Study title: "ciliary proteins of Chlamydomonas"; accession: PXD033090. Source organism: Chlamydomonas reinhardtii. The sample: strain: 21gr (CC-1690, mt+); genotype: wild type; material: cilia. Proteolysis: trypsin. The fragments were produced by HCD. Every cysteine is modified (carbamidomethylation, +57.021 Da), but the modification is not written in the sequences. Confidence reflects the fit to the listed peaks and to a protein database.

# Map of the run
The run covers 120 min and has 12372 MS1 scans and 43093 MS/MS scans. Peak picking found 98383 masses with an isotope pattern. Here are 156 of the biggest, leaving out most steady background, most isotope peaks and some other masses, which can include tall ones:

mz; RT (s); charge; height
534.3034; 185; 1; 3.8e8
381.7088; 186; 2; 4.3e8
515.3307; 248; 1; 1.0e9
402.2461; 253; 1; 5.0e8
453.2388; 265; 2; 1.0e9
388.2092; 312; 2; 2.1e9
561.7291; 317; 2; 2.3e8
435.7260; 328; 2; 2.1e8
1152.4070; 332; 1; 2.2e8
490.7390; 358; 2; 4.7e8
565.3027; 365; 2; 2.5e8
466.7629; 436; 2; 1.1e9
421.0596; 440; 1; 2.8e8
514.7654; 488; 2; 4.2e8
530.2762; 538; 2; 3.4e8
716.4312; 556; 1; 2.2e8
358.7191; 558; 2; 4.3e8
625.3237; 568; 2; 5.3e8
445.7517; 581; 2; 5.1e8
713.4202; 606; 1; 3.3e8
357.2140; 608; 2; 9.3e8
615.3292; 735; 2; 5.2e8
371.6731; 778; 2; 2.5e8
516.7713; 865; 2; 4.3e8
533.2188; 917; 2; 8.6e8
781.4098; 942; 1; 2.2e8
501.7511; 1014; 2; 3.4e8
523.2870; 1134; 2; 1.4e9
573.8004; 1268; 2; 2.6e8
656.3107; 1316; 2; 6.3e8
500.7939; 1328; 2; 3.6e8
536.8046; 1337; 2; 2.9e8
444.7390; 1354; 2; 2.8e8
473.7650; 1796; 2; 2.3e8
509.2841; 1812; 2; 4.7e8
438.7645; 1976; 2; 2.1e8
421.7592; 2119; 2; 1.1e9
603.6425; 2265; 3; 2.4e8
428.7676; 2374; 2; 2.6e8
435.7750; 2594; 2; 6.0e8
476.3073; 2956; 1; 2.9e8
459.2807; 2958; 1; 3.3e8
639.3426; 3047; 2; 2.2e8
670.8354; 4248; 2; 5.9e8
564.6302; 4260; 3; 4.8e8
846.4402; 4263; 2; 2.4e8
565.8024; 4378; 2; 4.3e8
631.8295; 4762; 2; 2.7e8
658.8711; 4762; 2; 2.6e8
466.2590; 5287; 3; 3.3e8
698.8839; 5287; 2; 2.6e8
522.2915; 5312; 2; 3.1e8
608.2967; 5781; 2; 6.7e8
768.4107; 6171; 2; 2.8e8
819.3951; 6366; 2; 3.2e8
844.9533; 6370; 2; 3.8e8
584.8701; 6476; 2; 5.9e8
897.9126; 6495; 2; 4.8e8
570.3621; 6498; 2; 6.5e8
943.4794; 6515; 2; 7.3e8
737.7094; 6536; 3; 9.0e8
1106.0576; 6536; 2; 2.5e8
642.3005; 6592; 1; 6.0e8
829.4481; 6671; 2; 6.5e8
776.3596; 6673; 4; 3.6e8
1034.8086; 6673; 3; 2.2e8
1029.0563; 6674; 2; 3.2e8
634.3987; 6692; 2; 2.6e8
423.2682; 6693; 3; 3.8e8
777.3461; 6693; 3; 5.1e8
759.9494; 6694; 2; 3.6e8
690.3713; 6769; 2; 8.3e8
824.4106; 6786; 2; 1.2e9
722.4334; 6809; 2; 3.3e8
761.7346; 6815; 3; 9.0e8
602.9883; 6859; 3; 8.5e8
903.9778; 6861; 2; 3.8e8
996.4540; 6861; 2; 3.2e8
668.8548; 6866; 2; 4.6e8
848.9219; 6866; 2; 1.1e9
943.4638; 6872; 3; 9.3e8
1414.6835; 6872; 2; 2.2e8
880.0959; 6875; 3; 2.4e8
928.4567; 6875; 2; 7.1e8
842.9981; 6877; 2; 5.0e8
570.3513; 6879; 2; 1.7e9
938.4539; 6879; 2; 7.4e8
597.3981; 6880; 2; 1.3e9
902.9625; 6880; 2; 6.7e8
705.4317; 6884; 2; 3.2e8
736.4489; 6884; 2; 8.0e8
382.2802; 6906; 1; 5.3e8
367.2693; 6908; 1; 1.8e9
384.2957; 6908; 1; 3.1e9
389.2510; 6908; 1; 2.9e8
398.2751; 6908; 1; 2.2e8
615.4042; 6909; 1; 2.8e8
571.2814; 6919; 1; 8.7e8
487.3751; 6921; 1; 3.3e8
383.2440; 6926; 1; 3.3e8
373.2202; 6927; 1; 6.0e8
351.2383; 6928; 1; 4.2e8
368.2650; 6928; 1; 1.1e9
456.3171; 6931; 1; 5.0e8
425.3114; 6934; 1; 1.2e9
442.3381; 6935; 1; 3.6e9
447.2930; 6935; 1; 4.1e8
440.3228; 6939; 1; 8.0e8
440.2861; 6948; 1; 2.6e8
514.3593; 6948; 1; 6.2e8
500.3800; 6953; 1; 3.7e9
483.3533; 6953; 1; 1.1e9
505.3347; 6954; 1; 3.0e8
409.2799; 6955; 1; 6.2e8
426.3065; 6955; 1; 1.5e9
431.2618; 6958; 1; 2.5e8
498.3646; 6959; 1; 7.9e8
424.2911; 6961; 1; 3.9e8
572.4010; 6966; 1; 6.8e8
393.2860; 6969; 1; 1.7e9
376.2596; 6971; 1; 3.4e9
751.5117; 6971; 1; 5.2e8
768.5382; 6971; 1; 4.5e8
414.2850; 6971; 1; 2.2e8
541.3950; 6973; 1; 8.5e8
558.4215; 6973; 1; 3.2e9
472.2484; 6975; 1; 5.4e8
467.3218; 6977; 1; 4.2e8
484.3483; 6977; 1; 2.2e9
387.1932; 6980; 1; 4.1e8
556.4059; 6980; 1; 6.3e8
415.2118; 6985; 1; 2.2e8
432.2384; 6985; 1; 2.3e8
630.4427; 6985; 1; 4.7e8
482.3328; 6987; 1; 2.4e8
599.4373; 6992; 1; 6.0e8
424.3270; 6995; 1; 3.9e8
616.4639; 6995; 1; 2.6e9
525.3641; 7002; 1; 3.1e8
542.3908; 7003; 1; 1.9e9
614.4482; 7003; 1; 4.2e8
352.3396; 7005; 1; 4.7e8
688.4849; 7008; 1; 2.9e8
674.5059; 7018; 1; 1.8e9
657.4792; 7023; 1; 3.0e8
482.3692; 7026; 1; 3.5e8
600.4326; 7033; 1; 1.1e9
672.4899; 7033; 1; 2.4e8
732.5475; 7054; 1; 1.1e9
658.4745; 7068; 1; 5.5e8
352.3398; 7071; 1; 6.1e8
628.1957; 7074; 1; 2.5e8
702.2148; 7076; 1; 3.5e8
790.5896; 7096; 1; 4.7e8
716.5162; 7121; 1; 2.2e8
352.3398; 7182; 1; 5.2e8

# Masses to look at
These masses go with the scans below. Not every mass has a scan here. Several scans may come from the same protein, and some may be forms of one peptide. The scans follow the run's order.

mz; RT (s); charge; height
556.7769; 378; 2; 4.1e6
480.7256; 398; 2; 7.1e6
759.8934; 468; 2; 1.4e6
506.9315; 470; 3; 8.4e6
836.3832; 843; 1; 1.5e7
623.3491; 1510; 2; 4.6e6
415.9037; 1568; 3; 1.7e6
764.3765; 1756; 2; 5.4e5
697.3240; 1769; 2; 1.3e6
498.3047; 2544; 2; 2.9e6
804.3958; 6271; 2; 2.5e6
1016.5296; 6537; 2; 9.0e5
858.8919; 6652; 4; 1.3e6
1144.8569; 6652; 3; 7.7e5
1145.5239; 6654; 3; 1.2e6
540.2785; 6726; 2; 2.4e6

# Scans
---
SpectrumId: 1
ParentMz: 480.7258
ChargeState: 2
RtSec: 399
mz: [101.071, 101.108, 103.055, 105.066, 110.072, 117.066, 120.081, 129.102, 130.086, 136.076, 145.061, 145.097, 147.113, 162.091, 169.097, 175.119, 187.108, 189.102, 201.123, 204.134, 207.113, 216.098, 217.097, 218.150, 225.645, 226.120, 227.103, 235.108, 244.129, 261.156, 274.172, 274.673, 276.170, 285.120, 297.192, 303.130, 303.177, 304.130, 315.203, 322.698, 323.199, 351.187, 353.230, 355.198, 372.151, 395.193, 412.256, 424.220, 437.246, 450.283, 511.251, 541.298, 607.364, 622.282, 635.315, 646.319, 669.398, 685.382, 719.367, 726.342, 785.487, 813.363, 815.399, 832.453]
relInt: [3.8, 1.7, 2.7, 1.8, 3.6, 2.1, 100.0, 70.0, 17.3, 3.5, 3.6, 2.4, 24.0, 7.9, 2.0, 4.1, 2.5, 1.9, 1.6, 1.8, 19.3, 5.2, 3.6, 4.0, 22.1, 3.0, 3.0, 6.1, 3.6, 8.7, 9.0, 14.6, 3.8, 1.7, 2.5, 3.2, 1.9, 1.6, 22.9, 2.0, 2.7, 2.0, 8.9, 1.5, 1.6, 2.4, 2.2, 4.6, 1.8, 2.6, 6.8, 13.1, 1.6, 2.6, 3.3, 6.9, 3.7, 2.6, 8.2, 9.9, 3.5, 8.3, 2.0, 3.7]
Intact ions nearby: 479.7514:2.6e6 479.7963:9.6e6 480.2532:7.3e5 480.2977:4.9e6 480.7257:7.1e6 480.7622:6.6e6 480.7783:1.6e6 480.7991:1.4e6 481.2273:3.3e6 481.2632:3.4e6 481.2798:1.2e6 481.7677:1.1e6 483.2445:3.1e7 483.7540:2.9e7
First choice: FSSQSYNK
Est. probability: 0.99
Peak labels:
* 120.081 = immonium F
* 129.102 = y1-18
* 147.113 = y1
* 207.113 = a2
* 130.086 = y1-17
* 726.342 = y6
* 261.156 = y2
* 511.251 = y4
* 235.108 = b2
* 216.098 = int(SQ)
* 424.220 = y3
* 101.071 = immonium Q
* 217.097 = b2-18
* 244.129 = y2-17
* 136.076 = immonium Y
* 303.130 = int(SSQ)
* 622.282 = y5-17
* 101.108 = immonium K
* 285.120 = int(SSQ-18)
* 304.130 = b3-18
Another precursor seems to contribute: SGFKPEPAK, 2+, precursor 480.76. Ions: b2 145.061, y2 218.150, y3 315.203, y5 541.298, b6 646.319, y6 669.398

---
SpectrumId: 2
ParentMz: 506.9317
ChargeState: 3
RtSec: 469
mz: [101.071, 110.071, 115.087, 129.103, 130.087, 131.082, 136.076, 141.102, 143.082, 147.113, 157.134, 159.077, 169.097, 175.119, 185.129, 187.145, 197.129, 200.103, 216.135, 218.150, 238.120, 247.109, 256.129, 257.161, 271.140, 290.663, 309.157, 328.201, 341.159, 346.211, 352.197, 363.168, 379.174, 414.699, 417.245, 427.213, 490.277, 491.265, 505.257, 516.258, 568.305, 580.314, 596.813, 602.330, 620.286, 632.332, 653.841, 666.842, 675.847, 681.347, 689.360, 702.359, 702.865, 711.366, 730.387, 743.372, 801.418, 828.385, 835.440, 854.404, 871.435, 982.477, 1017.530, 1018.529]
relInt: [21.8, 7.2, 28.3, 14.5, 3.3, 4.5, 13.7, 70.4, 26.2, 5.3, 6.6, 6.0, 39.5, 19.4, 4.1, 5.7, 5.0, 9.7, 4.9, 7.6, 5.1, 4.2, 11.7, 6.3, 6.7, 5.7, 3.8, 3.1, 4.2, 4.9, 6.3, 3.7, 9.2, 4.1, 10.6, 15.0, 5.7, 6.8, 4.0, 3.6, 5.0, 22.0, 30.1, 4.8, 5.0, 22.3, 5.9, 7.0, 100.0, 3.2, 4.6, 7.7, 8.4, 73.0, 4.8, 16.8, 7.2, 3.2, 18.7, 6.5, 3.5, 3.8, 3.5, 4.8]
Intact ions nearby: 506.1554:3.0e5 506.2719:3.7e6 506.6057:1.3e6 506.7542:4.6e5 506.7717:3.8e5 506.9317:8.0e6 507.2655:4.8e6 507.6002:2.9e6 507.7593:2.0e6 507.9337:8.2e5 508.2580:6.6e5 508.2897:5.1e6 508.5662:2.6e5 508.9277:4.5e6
First choice: PASAGGSRPGTPGGPPR
Est. probability: 0.99
Peak labels:
* 675.847 = y15(2+)
* 711.366 = y16(2+)
* 141.102 = a2
* 169.097 = b2
* 596.813 = y13(2+)
* 632.332 = y14(2+)
* 580.314 = y6
* 175.119 = y1
* 835.440 = y9
* 256.129 = b3
* 702.865 = y16-18(2+) 13C
* 702.359 = y16-18(2+)
* 666.842 = y15-18(2+)
* 352.197 = y3-17
* 159.077 = int(AS)
* 290.663 = y6(2+)
* 238.120 = b3-18
* 568.305 = y12(2+)
* 131.082 = int(AS-28)
* 309.157 = b4-18

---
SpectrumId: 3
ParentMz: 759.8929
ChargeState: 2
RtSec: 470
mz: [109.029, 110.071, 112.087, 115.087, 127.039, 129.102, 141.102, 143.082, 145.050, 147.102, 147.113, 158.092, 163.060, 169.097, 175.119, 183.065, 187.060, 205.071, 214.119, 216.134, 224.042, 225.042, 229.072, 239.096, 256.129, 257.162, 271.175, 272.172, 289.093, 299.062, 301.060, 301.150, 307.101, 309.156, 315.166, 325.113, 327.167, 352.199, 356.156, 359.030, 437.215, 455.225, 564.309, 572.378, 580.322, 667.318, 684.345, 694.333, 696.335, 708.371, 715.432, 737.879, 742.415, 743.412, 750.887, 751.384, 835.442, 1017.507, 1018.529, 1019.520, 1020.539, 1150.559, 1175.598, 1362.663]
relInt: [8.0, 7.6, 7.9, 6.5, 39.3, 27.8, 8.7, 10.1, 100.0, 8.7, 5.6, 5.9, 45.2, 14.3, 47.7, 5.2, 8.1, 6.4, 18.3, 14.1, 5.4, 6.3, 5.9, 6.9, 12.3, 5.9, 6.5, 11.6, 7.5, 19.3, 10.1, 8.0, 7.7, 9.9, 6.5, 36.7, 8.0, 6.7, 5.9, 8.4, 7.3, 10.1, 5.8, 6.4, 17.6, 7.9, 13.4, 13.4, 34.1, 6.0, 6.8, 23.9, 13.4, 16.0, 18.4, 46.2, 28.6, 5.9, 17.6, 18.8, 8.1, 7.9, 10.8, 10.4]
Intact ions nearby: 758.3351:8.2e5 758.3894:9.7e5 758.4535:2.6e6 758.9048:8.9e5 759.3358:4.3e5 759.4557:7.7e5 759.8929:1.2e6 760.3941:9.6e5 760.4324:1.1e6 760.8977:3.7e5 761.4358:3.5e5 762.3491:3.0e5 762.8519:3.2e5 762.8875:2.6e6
The same neutral mass as scan 2, at another charge and at about the same time. Shared peaks include that scan's b2, b3, y1, y6 and y9.
First choice: PASAGGSRPGTPGGPPR
Est. probability: 0.99
Peak labels:
* 175.119 = y1
* 751.384 = p-17(2+)
* 835.442 = y9
* 750.887 = p-18(2+)
* 580.322 = y6
* 169.097 = b2
* 684.345 = b8
* 256.129 = b3
* 272.172 = y2
* 1175.598 = y13-17
* 309.156 = b4-18
* 141.102 = a2
* 327.167 = b4
* 667.318 = b8-17
* 112.087 = immonium R-17
* 1150.559 = b14
* 352.199 = y3-17
* 158.092 = y1-17

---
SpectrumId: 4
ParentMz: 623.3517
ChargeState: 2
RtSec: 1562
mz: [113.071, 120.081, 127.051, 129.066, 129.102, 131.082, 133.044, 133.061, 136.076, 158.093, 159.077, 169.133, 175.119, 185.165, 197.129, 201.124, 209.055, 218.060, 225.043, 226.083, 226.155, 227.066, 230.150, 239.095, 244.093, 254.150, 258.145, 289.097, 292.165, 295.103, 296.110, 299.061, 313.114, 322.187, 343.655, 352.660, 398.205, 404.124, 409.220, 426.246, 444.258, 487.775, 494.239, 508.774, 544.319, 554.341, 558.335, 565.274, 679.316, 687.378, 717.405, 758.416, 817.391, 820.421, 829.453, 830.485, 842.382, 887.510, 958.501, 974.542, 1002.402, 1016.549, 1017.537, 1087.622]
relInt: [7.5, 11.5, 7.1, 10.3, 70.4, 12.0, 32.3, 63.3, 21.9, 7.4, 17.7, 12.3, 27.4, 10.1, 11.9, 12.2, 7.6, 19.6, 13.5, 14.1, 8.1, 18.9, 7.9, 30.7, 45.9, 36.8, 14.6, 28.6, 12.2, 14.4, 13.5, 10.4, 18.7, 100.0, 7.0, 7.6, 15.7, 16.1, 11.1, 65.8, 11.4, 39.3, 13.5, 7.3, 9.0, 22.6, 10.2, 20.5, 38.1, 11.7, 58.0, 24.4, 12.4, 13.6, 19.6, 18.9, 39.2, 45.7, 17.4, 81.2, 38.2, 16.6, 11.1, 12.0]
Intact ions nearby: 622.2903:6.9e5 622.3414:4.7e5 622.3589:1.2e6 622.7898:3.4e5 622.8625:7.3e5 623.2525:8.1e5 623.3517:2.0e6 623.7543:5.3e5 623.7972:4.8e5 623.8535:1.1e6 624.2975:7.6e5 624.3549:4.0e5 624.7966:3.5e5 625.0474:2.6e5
First choice: GTISGIYKPGPR
Est. probability: 0.99
Peak labels:
* 426.246 = y4
* 717.405 = y6
* 887.510 = y8
* 254.150 = b3-18
* 175.119 = y1
* 554.341 = y5
* 136.076 = immonium Y
* 830.485 = y7
* 159.077 = b2
* 398.205 = b5-18
* 258.145 = int(ISG)
* 131.082 = a2
* 1087.622 = y10
* 444.258 = y8(2+)
* 409.220 = y4-17
* 544.319 = y10(2+)
* 158.093 = y1-17
Another precursor seems to contribute: DQCYNAGDFR, 2+, precursor 623.25. Ions: b2 244.093, y2 322.187, b3 404.124, y4 494.239, y5 565.274, y6 679.316, y7 842.382

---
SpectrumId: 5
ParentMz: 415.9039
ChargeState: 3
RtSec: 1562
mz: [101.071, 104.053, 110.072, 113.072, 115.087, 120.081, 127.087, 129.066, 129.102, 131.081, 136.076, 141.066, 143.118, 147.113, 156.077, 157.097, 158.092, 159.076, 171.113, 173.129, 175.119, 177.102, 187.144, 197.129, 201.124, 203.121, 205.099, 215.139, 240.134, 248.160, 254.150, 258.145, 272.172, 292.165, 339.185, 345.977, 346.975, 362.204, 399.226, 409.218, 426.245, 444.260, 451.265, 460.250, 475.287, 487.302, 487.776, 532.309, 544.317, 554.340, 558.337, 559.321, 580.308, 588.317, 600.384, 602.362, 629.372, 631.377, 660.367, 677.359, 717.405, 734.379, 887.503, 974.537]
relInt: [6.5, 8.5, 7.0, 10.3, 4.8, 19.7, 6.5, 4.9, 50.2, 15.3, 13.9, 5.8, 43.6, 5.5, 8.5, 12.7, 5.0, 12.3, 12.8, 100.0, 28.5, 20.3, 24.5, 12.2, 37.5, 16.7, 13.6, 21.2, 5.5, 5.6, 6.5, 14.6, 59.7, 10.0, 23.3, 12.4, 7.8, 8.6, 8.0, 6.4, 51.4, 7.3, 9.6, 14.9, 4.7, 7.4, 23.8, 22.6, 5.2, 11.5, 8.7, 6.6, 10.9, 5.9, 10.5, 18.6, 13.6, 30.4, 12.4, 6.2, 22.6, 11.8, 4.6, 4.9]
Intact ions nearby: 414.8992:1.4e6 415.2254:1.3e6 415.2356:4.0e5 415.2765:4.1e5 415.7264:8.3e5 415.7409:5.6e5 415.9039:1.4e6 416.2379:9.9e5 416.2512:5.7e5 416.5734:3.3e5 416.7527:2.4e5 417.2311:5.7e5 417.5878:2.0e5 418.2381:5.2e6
The same neutral mass as scan 4, in a different charge state and at about the same time. Recurring here: scan 4's b2, y1, y4, y5, y6, y8, y8(2+) and y10(2+).
First choice: GTISGIYKPGPR
Est. probability: 0.99
Peak labels:
* 272.172 = y2
* 426.245 = y4
* 175.119 = y1
* 487.776 = b10(2+)
* 717.405 = y6
* 131.081 = a2
* 258.145 = int(ISG)
* 136.076 = immonium Y
* 159.076 = b2
* 554.340 = y5
* 444.260 = y8(2+)
* 254.150 = b3-18
* 409.218 = y4-17
* 141.066 = b2-18
* 240.134 = int(ISG-18)
* 544.317 = y10(2+)
* 158.092 = y1-17
* 974.537 = b10
* 887.503 = y8
Another precursor seems to contribute: SLVGLGGTK, 2+, precursor 416.25. Ions: y1 147.113, b2 201.124, y2 248.160, y4 362.204, y5 475.287, y6 532.309, y7 631.377

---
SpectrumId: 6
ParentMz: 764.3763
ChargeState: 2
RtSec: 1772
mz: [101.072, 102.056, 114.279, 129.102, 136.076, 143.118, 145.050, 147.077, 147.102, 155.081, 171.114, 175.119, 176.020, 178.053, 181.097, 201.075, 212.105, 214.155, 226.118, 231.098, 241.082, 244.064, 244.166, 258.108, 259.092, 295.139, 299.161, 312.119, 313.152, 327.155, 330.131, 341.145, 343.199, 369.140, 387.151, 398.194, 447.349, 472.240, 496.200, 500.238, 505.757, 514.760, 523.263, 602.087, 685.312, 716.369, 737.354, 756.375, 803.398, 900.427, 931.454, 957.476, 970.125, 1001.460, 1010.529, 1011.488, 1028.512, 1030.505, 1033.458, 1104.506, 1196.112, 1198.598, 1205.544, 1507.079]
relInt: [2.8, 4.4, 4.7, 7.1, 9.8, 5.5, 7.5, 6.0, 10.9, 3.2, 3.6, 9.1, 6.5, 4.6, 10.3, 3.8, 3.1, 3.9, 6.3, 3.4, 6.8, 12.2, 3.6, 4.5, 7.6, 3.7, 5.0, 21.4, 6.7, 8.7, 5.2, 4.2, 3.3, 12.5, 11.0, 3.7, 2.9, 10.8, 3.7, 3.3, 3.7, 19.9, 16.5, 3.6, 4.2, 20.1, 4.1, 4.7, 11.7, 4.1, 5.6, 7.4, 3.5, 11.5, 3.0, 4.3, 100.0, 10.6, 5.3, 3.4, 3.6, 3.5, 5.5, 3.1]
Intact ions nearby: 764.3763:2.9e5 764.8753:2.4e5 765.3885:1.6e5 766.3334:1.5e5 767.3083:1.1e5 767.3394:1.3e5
First choice: EEAGLPGASPSATNAR
Est. probability: 0.99
Peak labels:
* 1028.512 = y11
* 312.119 = b3-18
* 716.369 = y7
* 514.760 = y11(2+)
* 369.140 = b4-18
* 803.398 = y8
* 387.151 = b4
* 472.240 = a5
* 175.119 = y1
* 259.092 = b2
* 241.082 = b2-18
* 313.152 = int(PGAS)
* 226.118 = int(PGA)
* 931.454 = y10
* 143.118 = int(GL-28)
* 330.131 = b3
* 258.108 = int(EAG)
* 102.056 = a1
* 1011.488 = y11-17
* 505.757 = y11-18(2+)
* 171.114 = int(GL)
* 231.098 = a2
* 500.238 = b5
* 155.081 = int(PG)

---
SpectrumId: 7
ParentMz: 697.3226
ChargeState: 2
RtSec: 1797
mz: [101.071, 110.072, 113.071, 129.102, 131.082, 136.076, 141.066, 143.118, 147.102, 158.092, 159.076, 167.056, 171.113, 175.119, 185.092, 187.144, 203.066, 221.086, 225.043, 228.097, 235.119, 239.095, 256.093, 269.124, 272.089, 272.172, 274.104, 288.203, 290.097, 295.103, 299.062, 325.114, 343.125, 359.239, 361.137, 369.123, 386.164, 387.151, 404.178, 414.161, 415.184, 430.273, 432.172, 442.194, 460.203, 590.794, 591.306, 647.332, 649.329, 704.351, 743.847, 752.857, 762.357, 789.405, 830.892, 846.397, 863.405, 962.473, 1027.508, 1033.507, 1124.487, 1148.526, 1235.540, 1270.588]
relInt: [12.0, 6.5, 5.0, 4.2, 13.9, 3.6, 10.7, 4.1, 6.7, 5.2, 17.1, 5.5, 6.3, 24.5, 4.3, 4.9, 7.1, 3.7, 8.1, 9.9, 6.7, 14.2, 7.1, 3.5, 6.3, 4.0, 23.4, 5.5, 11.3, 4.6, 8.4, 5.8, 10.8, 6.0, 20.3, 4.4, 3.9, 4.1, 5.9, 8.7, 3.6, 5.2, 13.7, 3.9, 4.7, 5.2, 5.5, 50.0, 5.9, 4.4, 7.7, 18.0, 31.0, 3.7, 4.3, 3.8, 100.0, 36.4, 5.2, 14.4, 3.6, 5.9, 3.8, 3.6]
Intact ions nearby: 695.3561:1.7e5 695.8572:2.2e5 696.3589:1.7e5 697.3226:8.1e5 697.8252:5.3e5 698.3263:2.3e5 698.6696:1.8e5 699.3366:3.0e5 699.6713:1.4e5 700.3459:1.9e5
First choice: ASSDAVTDGCAALR
Est. probability: 0.99
Peak labels:
* 863.405 = y8
* 647.332 = y6
* 962.473 = y9
* 762.357 = y7
* 175.119 = y1
* 274.104 = int(SDA)
* 361.137 = b4
* 159.076 = b2
* 1033.507 = y10
* 131.082 = a2
* 432.172 = b5
* 290.097 = int(SSD)
* 343.125 = b4-18
* 141.066 = b2-18
* 228.097 = b3-18
* 414.161 = b5-18
* 256.093 = int(SDA-18)
* 203.066 = int(SD)
* 272.089 = int(SSD-18)
* 171.113 = int(AV)
* 359.239 = y3
* 404.178 = a5
* 1148.526 = y11
* 288.203 = y2
* 158.092 = y1-17
* 430.273 = y4
* 143.118 = int(AV-28)

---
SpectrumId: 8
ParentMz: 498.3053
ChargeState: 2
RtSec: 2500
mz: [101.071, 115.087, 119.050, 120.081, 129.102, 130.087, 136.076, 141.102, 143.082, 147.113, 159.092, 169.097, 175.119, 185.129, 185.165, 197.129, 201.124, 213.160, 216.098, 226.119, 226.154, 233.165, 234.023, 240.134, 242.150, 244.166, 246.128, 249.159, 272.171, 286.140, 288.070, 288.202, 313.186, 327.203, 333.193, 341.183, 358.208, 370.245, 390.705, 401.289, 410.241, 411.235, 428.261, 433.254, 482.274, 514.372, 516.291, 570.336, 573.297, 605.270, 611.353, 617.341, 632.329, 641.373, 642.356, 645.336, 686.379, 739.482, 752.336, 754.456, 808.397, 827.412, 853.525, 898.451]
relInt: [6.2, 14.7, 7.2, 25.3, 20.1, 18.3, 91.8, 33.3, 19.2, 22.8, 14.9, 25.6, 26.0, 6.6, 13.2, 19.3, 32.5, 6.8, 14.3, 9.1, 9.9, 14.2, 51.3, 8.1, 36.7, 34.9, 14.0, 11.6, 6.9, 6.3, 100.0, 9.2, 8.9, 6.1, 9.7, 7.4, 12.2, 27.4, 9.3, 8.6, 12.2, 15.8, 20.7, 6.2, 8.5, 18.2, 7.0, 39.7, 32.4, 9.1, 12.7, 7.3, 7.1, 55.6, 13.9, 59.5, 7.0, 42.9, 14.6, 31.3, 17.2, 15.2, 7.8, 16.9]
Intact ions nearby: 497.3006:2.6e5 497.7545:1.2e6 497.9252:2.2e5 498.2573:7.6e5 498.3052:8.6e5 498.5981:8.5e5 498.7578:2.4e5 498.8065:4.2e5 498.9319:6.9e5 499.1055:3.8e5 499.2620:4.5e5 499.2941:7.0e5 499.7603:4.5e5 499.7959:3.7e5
First choice: AAVLAAAPGVR
Est. probability: 0.99
Peak labels:
* 641.373 = y7
* 570.336 = y6
* 242.150 = b3
* 754.456 = y8
* 175.119 = y1
* 428.261 = y4
* 143.082 = b2
* 411.235 = y4-17
* 115.087 = a2
* 226.119 = int(APG)
* 482.274 = y5-17
* 240.134 = int(AAP)
* 853.525 = y9
* 327.203 = int(LAAA)

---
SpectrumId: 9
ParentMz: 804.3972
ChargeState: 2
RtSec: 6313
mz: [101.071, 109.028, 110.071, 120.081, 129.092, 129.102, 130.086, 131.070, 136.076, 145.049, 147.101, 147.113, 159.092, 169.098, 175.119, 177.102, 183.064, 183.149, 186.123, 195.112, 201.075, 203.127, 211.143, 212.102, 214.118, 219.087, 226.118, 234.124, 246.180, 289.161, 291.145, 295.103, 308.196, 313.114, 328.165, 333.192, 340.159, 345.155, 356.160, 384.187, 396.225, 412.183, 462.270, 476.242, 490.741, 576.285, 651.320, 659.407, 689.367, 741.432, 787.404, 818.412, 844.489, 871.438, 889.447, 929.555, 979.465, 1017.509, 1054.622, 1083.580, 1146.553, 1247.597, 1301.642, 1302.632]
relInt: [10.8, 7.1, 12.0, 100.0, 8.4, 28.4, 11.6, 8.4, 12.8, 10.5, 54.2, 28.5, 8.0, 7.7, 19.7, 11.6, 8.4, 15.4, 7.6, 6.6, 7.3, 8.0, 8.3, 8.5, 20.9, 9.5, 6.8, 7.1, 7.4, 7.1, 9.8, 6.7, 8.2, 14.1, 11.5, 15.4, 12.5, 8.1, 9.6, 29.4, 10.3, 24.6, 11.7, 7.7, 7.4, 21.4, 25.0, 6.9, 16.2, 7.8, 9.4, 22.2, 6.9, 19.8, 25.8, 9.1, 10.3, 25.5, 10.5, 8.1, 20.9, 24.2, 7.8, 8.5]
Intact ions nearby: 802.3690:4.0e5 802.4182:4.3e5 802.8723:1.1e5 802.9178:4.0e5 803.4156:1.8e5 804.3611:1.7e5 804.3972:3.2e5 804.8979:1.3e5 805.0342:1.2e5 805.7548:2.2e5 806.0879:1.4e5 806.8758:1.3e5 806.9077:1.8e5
First choice: VGGFTEQAELTWNR
Est. probability: 0.99
Peak labels:
* 120.081 = immonium F
* 129.102 = a2
* 889.447 = y7
* 1017.509 = y8
* 1247.597 = y10
* 818.412 = y6
* 576.285 = y4
* 1146.553 = y9
* 214.118 = b3
* 871.438 = y7-18
* 175.119 = y1
* 689.367 = y5
* 101.071 = immonium Q
* 159.092 = immonium W
* 186.123 = a3
* 289.161 = y2

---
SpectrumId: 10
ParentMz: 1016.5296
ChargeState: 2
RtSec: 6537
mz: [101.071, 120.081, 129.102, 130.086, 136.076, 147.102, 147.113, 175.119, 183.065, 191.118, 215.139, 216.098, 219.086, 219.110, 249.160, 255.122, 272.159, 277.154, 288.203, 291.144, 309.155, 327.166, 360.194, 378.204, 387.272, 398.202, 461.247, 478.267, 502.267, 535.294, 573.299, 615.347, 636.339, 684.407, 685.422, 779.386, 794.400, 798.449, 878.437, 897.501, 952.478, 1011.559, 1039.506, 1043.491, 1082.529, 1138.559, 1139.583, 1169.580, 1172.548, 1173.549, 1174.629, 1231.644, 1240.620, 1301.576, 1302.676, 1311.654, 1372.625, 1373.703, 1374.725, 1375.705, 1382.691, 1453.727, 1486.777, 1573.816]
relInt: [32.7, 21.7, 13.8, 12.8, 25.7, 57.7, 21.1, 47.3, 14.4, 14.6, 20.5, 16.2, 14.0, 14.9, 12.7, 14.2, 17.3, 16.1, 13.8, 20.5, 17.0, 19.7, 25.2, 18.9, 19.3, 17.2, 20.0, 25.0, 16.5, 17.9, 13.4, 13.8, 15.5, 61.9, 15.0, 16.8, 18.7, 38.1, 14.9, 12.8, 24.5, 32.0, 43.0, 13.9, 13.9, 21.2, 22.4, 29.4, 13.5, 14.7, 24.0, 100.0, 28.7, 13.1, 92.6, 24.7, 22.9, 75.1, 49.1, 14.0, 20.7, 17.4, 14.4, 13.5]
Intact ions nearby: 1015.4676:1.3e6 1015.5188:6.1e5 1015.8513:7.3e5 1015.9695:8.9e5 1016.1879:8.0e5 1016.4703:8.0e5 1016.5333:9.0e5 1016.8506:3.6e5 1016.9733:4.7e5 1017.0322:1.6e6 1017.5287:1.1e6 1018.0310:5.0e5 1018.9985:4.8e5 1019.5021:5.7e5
First choice: VSQSGSLAAGYNVNPAEVIR
Est. probability: 0.99
Peak labels:
* 1231.644 = y11
* 1302.676 = y12
* 1373.703 = y13
* 684.407 = y6
* 175.119 = y1
* 798.449 = y7
* 101.071 = immonium Q
* 1011.559 = y9
* 136.076 = immonium Y
* 1174.629 = y10
* 387.272 = y3
* 272.159 = int(SLA)
* 1486.777 = y14
* 288.203 = y2
* 1573.816 = y15
* 897.501 = y8

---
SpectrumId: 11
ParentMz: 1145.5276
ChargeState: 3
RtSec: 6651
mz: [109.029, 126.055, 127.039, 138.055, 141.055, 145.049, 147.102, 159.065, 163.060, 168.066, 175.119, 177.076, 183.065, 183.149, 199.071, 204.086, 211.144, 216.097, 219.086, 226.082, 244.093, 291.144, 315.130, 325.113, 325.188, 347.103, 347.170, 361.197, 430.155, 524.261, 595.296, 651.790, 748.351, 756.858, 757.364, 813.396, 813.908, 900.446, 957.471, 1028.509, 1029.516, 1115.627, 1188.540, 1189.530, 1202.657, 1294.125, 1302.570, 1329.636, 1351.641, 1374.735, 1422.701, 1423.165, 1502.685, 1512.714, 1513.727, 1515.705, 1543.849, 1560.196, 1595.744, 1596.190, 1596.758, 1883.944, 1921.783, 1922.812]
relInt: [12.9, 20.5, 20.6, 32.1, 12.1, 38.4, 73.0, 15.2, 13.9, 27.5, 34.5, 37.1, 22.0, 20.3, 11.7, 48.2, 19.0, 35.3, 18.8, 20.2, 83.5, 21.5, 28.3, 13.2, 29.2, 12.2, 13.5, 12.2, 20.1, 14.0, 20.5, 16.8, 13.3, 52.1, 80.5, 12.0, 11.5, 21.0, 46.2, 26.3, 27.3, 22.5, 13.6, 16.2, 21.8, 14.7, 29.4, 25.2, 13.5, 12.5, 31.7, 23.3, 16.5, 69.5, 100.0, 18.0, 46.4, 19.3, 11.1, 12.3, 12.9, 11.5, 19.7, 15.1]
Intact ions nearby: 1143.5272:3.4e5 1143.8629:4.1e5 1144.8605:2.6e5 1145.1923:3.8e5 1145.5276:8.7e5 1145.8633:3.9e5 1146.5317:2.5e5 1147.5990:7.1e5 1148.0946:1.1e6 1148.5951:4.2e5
First choice: NEADCGEASFTRPDGTVIPLNCAGPAHAYWR at M+2
Est. probability: 0.85
Lower-ranked matches: anything else [0.15]
Peak labels:
* 1513.727 = y13 13C
* 244.093 = b2
* 757.364 = y13(2+) 13C
* 1512.714 = y13
* 756.858 = y13(2+)
* 957.471 = y8
* 216.097 = a2
* 175.119 = y1
* 1302.570 = y11
* 325.188 = int(PLN)
* 315.130 = b3
* 1029.516 = y9 13C
* 1028.509 = y9
* 900.446 = y7
* 595.296 = y4
* 226.082 = b2-18
* 430.155 = b4
* 651.790 = y11(2+)
* 524.261 = y3
* 1188.540 = y10
* 748.351 = y13-17(2+)
* 361.197 = y2
* 347.103 = int(ADC)
* 813.396 = y14(2+)

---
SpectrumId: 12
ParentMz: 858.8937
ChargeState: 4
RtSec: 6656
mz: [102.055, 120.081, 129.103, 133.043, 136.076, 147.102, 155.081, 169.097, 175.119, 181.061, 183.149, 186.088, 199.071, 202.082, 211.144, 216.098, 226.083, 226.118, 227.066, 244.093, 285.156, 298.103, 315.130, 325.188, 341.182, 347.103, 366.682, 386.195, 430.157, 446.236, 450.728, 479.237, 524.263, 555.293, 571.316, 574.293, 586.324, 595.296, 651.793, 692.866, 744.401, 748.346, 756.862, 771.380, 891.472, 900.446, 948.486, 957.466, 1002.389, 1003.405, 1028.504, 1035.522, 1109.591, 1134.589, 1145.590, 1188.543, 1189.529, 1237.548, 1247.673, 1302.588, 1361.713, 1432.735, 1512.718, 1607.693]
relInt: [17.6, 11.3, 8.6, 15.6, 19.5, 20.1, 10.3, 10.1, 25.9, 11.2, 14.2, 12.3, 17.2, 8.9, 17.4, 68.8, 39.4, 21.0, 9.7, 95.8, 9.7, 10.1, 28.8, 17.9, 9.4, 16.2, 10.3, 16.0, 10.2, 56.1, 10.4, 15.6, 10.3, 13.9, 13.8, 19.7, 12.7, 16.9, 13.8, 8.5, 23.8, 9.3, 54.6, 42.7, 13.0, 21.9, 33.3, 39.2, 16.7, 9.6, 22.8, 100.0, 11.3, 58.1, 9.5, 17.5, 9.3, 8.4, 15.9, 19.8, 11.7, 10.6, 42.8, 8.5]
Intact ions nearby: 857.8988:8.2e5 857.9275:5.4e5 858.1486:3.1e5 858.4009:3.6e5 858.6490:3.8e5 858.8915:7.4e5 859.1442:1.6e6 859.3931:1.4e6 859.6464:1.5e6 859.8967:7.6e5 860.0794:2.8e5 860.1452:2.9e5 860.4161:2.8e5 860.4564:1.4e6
First choice: NEADCGEASFTRPDGTVIPLNCAGPAHAYWR
Est. probability: 0.90
Peak labels:
* 244.093 = b2
* 216.098 = a2
* 756.862 = y13(2+)
* 1512.718 = y13
* 226.083 = b2-18
* 957.466 = y8
* 315.130 = b3
* 175.119 = y1
* 1028.504 = y9
* 900.446 = y7
* 226.118 = int(AGP)
* 1302.588 = y11
* 136.076 = immonium Y
* 325.188 = int(PLN)
* 102.055 = immonium E
* 1188.543 = y10
* 211.144 = int(IP)
* 595.296 = y4
* 347.103 = int(ADC)
* 133.043 = immonium C(cam)
* 479.237 = y8(2+)
* 183.149 = int(IP-28)
* 651.793 = y11(2+)
* 120.081 = immonium F
* 450.728 = y7(2+)
* 155.081 = int(GP)
* 366.682 = y5(2+)
* 524.263 = y3
* 430.157 = b4
* 169.097 = int(PA)
* 298.103 = b3-17
* 227.066 = b2-17
* 748.346 = y13-17(2+)

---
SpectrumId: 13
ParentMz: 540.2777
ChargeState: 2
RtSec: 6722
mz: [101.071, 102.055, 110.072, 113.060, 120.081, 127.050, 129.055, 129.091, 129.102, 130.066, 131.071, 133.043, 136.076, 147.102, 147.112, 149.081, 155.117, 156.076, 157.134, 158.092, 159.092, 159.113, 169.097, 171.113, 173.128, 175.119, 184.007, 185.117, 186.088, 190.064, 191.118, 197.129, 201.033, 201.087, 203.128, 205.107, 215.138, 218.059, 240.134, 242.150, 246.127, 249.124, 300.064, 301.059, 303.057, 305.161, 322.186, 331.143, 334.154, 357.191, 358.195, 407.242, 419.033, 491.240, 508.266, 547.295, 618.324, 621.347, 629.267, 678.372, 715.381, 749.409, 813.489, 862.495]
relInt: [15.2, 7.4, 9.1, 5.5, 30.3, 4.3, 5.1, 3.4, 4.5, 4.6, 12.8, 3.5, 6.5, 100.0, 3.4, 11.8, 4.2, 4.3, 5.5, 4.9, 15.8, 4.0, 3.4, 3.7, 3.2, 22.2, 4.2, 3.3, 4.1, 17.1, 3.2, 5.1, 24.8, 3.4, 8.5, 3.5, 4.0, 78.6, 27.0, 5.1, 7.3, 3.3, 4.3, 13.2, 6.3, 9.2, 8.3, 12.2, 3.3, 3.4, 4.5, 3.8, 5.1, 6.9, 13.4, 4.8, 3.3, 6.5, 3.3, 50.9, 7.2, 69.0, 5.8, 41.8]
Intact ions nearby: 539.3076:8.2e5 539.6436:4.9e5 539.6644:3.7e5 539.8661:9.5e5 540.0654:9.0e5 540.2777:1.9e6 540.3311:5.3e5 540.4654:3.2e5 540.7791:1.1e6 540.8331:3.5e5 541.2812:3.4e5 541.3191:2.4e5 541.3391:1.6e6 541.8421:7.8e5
First choice: GCLAGLWFR
Est. probability: 0.99
Peak labels:
* 218.059 = b2
* 749.409 = y6
* 678.372 = y5
* 862.495 = y7
* 120.081 = immonium F
* 175.119 = y1
* 190.064 = a2
* 159.092 = immonium W
* 508.266 = y3
* 331.143 = b3
* 305.161 = y2-17
* 322.186 = y2
* 491.240 = y3-17
* 621.347 = y4
* 242.150 = int(LAG)
* 158.092 = y1-17
* 171.113 = int(GL)
* 133.043 = immonium C(cam)
* 357.191 = int(GLW)
* 334.154 = int(WF)

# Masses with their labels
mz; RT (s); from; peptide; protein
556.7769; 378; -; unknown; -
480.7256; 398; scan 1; FSSQSYNK; Fibrocystin-L (A0A2K3DKH4)
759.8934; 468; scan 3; PASAGGSRPGTPGGPPR; Fibrocystin-L (A0A2K3DKH4)
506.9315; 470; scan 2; PASAGGSRPGTPGGPPR; Fibrocystin-L (A0A2K3DKH4)
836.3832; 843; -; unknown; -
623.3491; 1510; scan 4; GTISGIYKPGPR; Fibrocystin-L (A0A2K3DKH4)
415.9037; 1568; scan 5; GTISGIYKPGPR; Fibrocystin-L (A0A2K3DKH4)
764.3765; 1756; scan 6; EEAGLPGASPSATNAR; Fibrocystin-L (A0A2K3DKH4)
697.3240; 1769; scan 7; ASSDAVTDGCAALR; Fibrocystin-L (A0A2K3DKH4)
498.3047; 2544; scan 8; AAVLAAAPGVR; Fibrocystin-L (A0A2K3DKH4)
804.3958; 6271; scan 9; VGGFTEQAELTWNR; Fibrocystin-L (A0A2K3DKH4)
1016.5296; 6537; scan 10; VSQSGSLAAGYNVNPAEVIR; Fibrocystin-L (A0A2K3DKH4)
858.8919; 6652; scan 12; NEADCGEASFTRPDGTVIPLNCAGPAHAYWR; Fibrocystin-L (A0A2K3DKH4)
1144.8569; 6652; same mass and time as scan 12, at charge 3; NEADCGEASFTRPDGTVIPLNCAGPAHAYWR; Fibrocystin-L (A0A2K3DKH4)
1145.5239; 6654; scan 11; NEADCGEASFTRPDGTVIPLNCAGPAHAYWR at M+2; Fibrocystin-L (A0A2K3DKH4)
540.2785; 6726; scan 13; GCLAGLWFR; Fibrocystin-L (A0A2K3DKH4)

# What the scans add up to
- Scans 1, 2, 3, 4, 5, 6, 7, 8, 9, 10, 11, 12 and 13: 10 peptides of Fibrocystin-L (CHLRE_07g340450v5, A0A2K3DKH4). These scans cover residues 3609-3631, 3673-3686, 3713-3720, 3828-3858, 3874-3885, 4423-4438, 4524-4534, 4539-4555 and 4565-4584 of its 4952 residues.